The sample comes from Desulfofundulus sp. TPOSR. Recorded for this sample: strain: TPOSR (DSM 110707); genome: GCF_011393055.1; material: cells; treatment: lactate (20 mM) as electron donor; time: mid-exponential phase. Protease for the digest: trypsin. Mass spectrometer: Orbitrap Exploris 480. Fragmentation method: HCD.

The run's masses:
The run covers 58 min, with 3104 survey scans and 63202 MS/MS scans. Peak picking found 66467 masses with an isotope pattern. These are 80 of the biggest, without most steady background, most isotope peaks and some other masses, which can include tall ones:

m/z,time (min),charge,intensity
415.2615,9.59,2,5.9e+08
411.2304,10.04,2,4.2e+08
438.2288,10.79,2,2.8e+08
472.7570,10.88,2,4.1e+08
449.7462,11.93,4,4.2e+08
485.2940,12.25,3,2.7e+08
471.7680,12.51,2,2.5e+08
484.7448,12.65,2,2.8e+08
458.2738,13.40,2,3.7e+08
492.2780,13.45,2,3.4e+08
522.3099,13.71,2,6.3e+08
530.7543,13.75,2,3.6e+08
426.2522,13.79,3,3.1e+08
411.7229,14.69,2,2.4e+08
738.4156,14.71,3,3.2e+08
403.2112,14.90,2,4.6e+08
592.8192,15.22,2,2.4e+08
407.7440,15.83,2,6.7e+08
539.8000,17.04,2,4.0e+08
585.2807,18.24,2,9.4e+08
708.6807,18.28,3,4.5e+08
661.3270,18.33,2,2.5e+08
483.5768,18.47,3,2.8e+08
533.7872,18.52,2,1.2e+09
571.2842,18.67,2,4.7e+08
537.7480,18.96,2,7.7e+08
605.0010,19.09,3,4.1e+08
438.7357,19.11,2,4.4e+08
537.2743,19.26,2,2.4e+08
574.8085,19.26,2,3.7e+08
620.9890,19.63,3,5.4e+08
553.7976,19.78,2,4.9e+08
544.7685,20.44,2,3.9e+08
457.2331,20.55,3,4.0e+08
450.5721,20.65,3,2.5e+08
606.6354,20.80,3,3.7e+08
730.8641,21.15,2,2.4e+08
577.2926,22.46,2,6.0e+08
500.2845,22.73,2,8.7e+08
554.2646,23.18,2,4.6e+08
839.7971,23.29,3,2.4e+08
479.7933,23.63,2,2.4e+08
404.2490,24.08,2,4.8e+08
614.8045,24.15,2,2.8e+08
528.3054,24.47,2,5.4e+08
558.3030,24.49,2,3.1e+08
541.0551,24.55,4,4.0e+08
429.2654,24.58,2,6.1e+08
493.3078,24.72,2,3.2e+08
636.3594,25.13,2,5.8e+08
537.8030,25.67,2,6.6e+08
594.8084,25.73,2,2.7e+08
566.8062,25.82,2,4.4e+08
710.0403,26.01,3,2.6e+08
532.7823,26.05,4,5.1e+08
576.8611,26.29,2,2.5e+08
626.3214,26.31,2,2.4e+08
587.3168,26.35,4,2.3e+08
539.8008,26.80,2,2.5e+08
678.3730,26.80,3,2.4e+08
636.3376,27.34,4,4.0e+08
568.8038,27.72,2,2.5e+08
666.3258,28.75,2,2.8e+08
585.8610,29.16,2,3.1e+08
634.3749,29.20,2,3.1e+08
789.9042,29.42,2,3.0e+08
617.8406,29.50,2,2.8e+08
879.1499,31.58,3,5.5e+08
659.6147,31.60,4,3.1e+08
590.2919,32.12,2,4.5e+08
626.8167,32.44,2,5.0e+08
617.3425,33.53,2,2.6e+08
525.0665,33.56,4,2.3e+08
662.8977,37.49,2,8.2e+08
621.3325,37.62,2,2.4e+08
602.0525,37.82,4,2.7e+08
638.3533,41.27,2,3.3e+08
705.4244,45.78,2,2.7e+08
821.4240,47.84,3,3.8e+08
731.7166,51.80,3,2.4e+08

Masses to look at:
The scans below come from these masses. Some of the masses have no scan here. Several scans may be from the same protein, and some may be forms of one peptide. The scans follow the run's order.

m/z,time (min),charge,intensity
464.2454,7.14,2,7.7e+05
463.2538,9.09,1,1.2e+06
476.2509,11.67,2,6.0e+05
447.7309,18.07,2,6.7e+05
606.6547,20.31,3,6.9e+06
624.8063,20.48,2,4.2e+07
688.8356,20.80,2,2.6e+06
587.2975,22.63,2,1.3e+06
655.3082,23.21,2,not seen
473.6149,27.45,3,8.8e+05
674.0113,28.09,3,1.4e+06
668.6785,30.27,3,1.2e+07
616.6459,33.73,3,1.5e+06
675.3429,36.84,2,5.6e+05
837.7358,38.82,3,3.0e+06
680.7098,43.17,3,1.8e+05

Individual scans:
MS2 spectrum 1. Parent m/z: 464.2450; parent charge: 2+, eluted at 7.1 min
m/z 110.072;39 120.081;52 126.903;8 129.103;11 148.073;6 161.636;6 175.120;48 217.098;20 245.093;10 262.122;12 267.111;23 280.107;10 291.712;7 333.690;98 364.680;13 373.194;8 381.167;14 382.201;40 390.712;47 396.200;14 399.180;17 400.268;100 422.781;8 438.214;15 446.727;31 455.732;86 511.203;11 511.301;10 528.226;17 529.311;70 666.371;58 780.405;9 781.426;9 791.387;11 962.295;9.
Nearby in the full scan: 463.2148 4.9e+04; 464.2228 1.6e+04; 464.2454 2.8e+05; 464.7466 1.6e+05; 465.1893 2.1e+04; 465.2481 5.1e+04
What it could be:
  FNHEPKR | 99%
Peak assignments: 175.12 = y1, 400.27 = y3, 529.31 = y4, 666.37 = y5, 333.69 = y5++, 390.71 = y6++, 262.12 = b2, 399.18 = b3, 528.23 = b4, 511.30 = y4-H2O, 382.20 = y6-NH3++, 245.09 = b2-NH3, 381.17 = b3-H2O, 455.73 = p-NH3++, 267.11 = HE internal, 110.07 = immonium H, 120.08 = immonium F

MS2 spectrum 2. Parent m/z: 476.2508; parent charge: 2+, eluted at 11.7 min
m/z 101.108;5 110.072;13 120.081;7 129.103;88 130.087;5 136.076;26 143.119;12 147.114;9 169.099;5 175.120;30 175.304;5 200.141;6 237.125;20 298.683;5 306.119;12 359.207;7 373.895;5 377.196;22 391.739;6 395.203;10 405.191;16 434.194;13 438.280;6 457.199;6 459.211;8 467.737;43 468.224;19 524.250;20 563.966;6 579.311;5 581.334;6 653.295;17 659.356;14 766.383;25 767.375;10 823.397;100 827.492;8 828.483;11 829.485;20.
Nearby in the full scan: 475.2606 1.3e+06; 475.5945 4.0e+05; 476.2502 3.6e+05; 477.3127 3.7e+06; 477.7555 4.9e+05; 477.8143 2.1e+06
What it could be:
  KGLEEGYR | 99%
Peak assignments: 175.12 = y1, 395.20 = y3, 524.25 = y4, 653.30 = y5, 766.38 = y6, 823.40 = y7, 377.20 = y3-H2O, 169.10 = b2-NH3, 101.11 = a1, 467.74 = p-NH3++, 136.08 = immonium Y

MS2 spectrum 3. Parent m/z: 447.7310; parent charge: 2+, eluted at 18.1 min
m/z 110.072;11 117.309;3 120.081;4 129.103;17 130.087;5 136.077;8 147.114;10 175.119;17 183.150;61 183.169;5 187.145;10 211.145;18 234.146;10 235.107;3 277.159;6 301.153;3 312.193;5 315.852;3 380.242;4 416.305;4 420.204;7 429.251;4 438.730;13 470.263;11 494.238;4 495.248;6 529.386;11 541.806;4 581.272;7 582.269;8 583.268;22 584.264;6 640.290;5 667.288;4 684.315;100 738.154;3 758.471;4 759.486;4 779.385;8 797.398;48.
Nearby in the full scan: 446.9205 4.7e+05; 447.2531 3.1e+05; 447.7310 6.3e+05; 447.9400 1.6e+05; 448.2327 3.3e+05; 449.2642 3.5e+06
What it could be:
  PLTYMNR | 98%
Peak assignments: 175.12 = y1, 420.20 = y3, 583.27 = y4, 684.32 = y5, 797.40 = y6, 211.15 = b2, 312.19 = b3, 667.29 = y5-NH3, 779.39 = y6-H2O, 183.15 = a2, 136.08 = immonium Y

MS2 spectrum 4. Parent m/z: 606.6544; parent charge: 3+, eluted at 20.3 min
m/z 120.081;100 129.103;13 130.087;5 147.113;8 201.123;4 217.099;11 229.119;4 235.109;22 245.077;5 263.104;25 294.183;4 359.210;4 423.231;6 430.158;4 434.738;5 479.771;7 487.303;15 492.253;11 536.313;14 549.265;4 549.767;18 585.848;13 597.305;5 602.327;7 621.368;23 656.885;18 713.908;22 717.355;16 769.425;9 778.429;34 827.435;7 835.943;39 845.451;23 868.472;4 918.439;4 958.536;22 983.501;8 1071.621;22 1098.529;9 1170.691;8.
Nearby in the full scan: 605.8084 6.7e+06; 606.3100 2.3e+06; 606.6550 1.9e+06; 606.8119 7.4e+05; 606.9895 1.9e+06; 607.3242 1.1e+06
What it could be:
  FDENAAVIIKDDKSPR | 99%
Peak assignments: 359.21 = y3, 487.30 = y4, 602.33 = y5, 717.36 = y6, 845.45 = y7, 423.23 = y7++, 958.54 = y8, 479.77 = y8++, 1071.62 = y9, 536.31 = y9++, 1170.69 = y10, 585.85 = y10++, 621.37 = y11++, 656.89 = y12++, 713.91 = y13++, 778.43 = y14++, 835.94 = y15++, 263.10 = b2, 827.44 = y7-H2O, 769.43 = y14-H2O++, 235.11 = a2, 245.08 = DE internal, 430.16 = DENA internal, 120.08 = immonium F

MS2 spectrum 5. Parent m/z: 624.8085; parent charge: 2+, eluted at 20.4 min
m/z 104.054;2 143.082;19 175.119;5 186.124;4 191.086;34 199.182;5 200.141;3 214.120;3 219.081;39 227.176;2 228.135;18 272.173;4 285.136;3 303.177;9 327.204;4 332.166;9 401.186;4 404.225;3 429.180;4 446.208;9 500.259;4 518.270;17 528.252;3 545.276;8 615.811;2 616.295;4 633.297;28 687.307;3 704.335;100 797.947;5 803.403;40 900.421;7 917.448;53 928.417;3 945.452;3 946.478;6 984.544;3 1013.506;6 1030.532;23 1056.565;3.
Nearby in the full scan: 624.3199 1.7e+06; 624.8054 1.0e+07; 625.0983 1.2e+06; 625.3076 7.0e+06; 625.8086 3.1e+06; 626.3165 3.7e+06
What it could be:
  SMLNVADNTGAR | 99%
Peak assignments: 175.12 = y1, 303.18 = y3, 404.23 = y4, 518.27 = y5, 633.30 = y6, 704.34 = y7, 803.40 = y8, 917.45 = y9, 1030.53 = y10, 219.08 = b2, 332.17 = b3, 446.21 = b4, 545.28 = b5, 500.26 = y5-H2O, 687.31 = y7-NH3, 900.42 = y9-NH3, 1013.51 = y10-NH3, 429.18 = b4-NH3, 528.25 = b5-NH3, 928.42 = b9-H2O, 191.09 = a2, 616.30 = p-NH3++, 186.12 = NV-CO internal, 200.14 = LN-CO internal, 214.12 = NV internal, 228.14 = LN internal, 327.20 = LNV internal, 104.05 = immonium M

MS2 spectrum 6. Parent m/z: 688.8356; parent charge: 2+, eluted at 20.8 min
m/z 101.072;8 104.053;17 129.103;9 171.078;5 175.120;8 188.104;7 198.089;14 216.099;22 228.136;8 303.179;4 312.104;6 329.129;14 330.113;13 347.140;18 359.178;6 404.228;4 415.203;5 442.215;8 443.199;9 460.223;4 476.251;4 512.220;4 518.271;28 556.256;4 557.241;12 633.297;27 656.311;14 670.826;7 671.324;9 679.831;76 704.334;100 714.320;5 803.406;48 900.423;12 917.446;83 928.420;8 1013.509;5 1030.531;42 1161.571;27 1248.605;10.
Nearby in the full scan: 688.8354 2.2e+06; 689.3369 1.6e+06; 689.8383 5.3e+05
Against scan 5, the neutral mass is about 128.05 Da heavier. Recurring here: scan 5's y3, y4, y5, y6, y7, y8, y9 and y10. Shifted by that mass: that scan's b2 to 347.14 (b3 here), b3 to 460.22 (b4 here).
What it could be:
  QSMLNVADNTGAR | 99%
Peak assignments: 175.12 = y1, 303.18 = y3, 404.23 = y4, 518.27 = y5, 633.30 = y6, 704.33 = y7, 803.41 = y8, 917.45 = y9, 1030.53 = y10, 1161.57 = y11, 1248.61 = y12, 216.10 = b2, 347.14 = b3, 460.22 = b4, 900.42 = y9-NH3, 1013.51 = y10-NH3, 198.09 = b2-H2O, 329.13 = b3-H2O, 330.11 = b3-NH3, 442.22 = b4-H2O, 443.20 = b4-NH3, 556.26 = b5-H2O, 557.24 = b5-NH3, 656.31 = b6-NH3, 101.07 = a1, 188.10 = a2, 679.83 = p-H2O++, 228.14 = LN internal, 359.18 = MLN internal, 104.05 = immonium M

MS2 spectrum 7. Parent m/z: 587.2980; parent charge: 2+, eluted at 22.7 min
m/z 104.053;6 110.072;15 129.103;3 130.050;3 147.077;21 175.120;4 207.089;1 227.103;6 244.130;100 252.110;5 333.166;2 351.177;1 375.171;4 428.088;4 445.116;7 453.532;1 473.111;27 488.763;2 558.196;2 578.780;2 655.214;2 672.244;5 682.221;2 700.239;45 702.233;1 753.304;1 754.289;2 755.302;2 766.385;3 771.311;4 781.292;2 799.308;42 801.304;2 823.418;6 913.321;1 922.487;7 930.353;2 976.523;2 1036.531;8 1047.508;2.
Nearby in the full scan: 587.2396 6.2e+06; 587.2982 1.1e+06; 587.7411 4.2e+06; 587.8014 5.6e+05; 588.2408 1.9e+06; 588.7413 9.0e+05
What it could be:
  HNVGFMVVDR | 99%
Peak assignments: 175.12 = y1, 823.42 = y7, 922.49 = y8, 1036.53 = y9, 252.11 = b2, 351.18 = b3, 333.17 = b3-H2O, 578.78 = p-NH3++, 104.05 = immonium M, 110.07 = immonium H

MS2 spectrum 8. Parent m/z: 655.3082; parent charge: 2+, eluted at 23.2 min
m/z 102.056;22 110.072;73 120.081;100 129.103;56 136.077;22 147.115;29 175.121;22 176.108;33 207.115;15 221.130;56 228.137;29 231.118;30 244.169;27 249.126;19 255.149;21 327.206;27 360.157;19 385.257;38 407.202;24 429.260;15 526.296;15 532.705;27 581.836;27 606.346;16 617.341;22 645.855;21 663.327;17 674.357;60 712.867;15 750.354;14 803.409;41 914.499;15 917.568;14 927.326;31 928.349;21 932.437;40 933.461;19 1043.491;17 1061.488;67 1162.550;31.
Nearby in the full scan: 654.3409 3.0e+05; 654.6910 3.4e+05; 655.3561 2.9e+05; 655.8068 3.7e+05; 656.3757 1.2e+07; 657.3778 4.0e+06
What it could be:
  FTEEEGPLMEK | 99%
Peak assignments: 147.12 = y1, 407.20 = y3, 617.34 = y5, 674.36 = y6, 803.41 = y7, 932.44 = y8, 1061.49 = y9, 1162.55 = y10, 249.13 = b2, 129.10 = y1-H2O, 1043.49 = y9-H2O, 231.12 = b2-H2O, 360.16 = b3-H2O, 221.13 = a2, 102.06 = immonium E, 120.08 = immonium F

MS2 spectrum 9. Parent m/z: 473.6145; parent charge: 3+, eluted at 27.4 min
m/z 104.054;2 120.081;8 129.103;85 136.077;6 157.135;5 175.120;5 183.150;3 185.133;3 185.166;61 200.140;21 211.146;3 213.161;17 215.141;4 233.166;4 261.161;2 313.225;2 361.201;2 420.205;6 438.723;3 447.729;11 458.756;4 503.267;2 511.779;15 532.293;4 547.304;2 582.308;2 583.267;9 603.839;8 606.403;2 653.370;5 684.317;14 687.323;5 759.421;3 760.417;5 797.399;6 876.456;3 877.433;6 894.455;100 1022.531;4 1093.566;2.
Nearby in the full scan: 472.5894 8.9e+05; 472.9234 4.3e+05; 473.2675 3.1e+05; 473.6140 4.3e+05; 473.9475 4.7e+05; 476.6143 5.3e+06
Against scan 3, this peptide measures about 524.37 Da heavier. Recurring here: that scan's y1, y3, y4, y5 and y6.
What it could be:
  LVLAKPLTYMNR | 99%
Peak assignments: 175.12 = y1, 420.21 = y3, 583.27 = y4, 684.32 = y5, 797.40 = y6, 894.46 = y7, 447.73 = y7++, 511.78 = y8++, 547.30 = y9++, 603.84 = y10++, 653.37 = y11++, 213.16 = b2, 876.46 = y7-H2O, 877.43 = y7-NH3, 438.72 = y7-H2O++, 503.27 = y8-NH3++, 185.17 = a2, 183.15 = PL-CO internal, 200.14 = AK internal, 211.15 = PL internal, 215.14 = LT internal, 313.23 = LAK internal, 104.05 = immonium M, 136.08 = immonium Y

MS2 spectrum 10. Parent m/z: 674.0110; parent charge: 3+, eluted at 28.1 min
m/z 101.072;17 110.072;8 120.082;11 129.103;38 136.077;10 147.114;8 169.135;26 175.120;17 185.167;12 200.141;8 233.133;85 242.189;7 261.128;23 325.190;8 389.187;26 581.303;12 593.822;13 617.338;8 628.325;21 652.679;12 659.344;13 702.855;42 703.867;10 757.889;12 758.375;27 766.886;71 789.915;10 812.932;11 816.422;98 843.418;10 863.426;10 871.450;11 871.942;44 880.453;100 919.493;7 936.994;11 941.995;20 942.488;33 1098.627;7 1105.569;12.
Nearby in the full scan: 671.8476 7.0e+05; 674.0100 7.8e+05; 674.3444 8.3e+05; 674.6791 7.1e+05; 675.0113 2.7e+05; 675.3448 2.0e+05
What it could be:
  M(ox)IQVQSMLNVADNTGARR | 90%
Peak assignments: 175.12 = y1, 593.82 = y11++, 659.34 = y12++, 702.86 = y13++, 766.89 = y14++, 816.42 = y15++, 880.45 = y16++, 936.99 = y17++, 261.13 = b2, 389.19 = b3, 843.42 = y8-NH3, 942.49 = y9-NH3, 757.89 = y14-H2O++, 758.38 = y14-NH3++, 871.45 = y16-H2O++, 871.94 = y16-NH3++, 325.19 = b3-CH4SO, 233.13 = a2, 652.68 = p-CH4SO+++, 101.07 = immonium Q

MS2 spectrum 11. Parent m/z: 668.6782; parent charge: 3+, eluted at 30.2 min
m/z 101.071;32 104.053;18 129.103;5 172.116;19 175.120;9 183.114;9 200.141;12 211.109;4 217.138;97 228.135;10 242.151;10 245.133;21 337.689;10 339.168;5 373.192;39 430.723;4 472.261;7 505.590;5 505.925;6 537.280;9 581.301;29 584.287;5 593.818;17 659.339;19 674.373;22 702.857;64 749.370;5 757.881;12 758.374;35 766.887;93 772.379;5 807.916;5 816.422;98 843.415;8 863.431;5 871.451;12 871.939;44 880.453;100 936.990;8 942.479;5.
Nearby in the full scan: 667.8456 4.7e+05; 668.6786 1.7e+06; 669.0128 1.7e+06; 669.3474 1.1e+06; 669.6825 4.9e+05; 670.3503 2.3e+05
Compared with scan 10, the neutral mass is about 16.00 Da lighter. Shared peaks include scan 10's y1, y11++, y12++, y13++, y14++, y15++, y16++ and y17++. Moved by the same mass: that scan's b2 to 245.13, b3 to 373.19.
What it could be:
  MIQVQSMLNVADNTGARR | 99%
Peak assignments: 175.12 = y1, 674.37 = y6, 337.69 = y6++, 430.72 = y8++, 537.28 = y10++, 593.82 = y11++, 659.34 = y12++, 702.86 = y13++, 766.89 = y14++, 816.42 = y15++, 880.45 = y16++, 936.99 = y17++, 245.13 = b2, 373.19 = b3, 472.26 = b4, 772.38 = y7-NH3, 843.42 = y8-NH3, 942.48 = y9-NH3, 757.88 = y14-H2O++, 758.37 = y14-NH3++, 807.92 = y15-NH3++, 871.45 = y16-H2O++, 871.94 = y16-NH3++, 217.14 = a2, 200.14 = QV-CO internal, 228.14 = QV internal, 242.15 = IQ internal, 101.07 = immonium Q, 104.05 = immonium M

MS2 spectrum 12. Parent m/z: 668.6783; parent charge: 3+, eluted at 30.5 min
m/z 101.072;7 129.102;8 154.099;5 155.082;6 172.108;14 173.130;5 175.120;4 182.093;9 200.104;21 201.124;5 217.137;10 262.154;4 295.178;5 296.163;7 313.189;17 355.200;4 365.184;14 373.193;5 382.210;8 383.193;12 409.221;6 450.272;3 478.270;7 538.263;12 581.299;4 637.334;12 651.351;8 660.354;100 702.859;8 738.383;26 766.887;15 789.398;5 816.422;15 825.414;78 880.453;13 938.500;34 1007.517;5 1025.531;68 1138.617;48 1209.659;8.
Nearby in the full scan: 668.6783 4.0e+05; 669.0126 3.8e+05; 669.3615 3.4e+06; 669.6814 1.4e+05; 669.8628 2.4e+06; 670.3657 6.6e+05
The same precursor as scan 11 and at about the same time. Recurring here: scan 11's b3, y1, y13++, y14++, y15++ and y16++.
What it could be:
  MIQVQSMLNVADNTGARR | 90%
Peak assignments: 175.12 = y1, 789.40 = y7, 702.86 = y13++, 766.89 = y14++, 816.42 = y15++, 880.45 = y16++, 373.19 = b3, 217.14 = a2, 101.07 = immonium Q

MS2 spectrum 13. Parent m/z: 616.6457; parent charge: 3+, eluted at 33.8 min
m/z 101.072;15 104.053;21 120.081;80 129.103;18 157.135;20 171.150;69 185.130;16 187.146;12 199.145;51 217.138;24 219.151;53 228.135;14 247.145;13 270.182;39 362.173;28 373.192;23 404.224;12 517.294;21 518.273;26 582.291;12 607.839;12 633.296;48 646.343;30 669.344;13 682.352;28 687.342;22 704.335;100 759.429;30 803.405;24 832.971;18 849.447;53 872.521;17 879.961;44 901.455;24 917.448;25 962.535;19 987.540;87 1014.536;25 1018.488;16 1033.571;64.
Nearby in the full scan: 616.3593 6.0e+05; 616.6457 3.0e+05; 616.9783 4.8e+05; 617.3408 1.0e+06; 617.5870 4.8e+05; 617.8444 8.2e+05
Compared with scan 6, this peptide measures about 471.26 Da heavier. Shared peaks include scan 6's y4, y5, y6, y7, y8 and y9.
What it could be:
  MIQVQSMLNVADNTGAR | 99%
Peak assignments: 404.22 = y4, 518.27 = y5, 633.30 = y6, 704.34 = y7, 803.41 = y8, 917.45 = y9, 373.19 = b3, 669.34 = b6-H2O, 217.14 = a2, 101.07 = immonium Q, 104.05 = immonium M
Another precursor seems to contribute: VVALGFQLAEGK (2+, m/z 616.36): 199.15 = b2, 270.18 = b3, 849.45 = y8, 962.54 = y9, 1033.57 = y10

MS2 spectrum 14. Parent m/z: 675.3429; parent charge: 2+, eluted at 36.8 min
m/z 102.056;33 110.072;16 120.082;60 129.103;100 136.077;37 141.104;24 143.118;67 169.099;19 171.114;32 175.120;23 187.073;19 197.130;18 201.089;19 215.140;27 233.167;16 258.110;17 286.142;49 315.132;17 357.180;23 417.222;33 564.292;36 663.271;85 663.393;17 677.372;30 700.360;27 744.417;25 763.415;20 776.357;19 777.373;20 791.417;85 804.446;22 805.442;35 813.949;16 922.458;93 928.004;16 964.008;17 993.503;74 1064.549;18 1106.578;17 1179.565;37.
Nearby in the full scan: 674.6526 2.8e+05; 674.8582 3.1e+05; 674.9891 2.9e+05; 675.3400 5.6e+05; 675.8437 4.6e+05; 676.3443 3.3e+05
What it could be:
  GLDAAMNLFNAGR | 90%
Peak assignments: 175.12 = y1, 417.22 = y4, 564.29 = y5, 677.37 = y6, 791.42 = y7, 922.46 = y8, 993.50 = y9, 1064.55 = y10, 1179.57 = y11, 171.11 = b2, 286.14 = b3, 357.18 = b4, 143.12 = a2, 187.07 = DA internal, 258.11 = DAA internal, 120.08 = immonium F

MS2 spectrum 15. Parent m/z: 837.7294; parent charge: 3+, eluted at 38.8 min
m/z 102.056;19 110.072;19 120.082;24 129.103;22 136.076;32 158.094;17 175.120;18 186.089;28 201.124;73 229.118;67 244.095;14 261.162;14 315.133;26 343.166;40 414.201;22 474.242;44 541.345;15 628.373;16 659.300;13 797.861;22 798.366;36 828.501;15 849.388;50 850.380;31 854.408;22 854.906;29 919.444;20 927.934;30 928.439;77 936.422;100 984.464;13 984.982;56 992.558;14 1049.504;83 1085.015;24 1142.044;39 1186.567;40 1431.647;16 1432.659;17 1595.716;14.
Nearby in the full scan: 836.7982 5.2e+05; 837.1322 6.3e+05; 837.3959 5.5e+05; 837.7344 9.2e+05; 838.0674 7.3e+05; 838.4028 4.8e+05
What it could be:
  VENAELFLYN(deam)MHISPYDQGNR | 80%
  anything else | 20%
Peak assignments: 175.12 = y1, 474.24 = y4, 849.39 = y7, 936.42 = y8, 1049.50 = y9, 1186.57 = y10, 659.30 = y11++, 1432.66 = y12, 1595.72 = y13, 798.37 = y13++, 854.91 = y14++, 928.44 = y15++, 984.98 = y16++, 1085.02 = y18++, 1142.04 = y19++, 229.12 = b2, 343.17 = b3, 414.20 = b4, 158.09 = y1-NH3, 919.44 = y15-H2O++, 201.12 = a2, 186.09 = NA internal, 244.10 = EN internal, 261.16 = LF internal, 315.13 = ENA internal, 102.06 = immonium E, 110.07 = immonium H, 120.08 = immonium F, 136.08 = immonium Y

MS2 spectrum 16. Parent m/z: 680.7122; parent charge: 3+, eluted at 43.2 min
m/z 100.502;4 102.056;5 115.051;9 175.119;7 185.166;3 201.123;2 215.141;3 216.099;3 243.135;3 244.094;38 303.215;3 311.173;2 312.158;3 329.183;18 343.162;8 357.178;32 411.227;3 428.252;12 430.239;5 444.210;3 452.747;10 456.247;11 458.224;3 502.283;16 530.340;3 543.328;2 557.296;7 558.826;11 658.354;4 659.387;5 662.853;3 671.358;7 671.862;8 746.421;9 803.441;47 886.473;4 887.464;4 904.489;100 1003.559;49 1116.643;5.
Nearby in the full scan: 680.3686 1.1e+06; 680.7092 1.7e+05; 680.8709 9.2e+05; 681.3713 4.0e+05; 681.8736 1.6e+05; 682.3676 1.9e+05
What it could be:
  LTPSQLLVVSDDLDLPTGR isolated at M+1 | 60%
  anything else | 40%
Peak assignments: 175.12 = y1, 430.24 = y4, 543.33 = y5, 658.35 = y6, 886.47 = y8, 215.14 = b2, 904.49 = y17-NH3++, 311.17 = SQL-H2O internal, 329.18 = SQL internal

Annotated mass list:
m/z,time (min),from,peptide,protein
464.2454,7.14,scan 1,FNHEPKR,smpB
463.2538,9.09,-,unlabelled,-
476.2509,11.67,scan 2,KGLEEGYR,"Uncharacterized 2Fe-2 and 4Fe-4S clusters-containing protein, contains DUF4445 domain (A0A1M6MDG4)"
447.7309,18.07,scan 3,PLTYMNR,pth
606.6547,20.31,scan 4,FDENAAVIIKDDKSPR,rplN
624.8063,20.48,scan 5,SMLNVADNTGAR,rplN
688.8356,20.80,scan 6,QSMLNVADNTGAR,rplN
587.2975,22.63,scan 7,HNVGFMVVDR,pth
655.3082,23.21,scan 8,FTEEEGPLMEK,pth
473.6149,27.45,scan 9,LVLAKPLTYMNR,pth
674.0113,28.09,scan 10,M(ox)IQVQSMLNVADNTGARR,rplN
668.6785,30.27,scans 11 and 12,MIQVQSMLNVADNTGARR,rplN
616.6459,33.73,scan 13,MIQVQSMLNVADNTGAR,rplN
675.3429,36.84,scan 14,GLDAAMNLFNAGR,pth
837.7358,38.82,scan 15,VENAELFLYN(deam)MHISPYDQGNR (uncertain),"smpB, if the peptide is right"
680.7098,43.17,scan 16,LTPSQLLVVSDDLDLPTGR isolated at M+1 (uncertain),"pth, if the peptide is right"

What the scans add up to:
- Scans 3, 7, 8, 9 and 14: 5 peptides of Peptidyl-tRNA hydrolase (pth, A0A1M6CUZ0, Desulfofundulus thermosubterraneus). These scans cover residues 31-40, 68-79, 163-173 and 189-201 of its 202 residues. Scan 16 may belong here too.
- Scans 4, 5, 6, 10, 11, 12 and 13: 5 peptides of Large ribosomal subunit protein uL14 (rplN, A0A1M6G8W2, Desulfofundulus thermosubterraneus). These scans cover residues 1-18 and 79-94 of its 122 residues.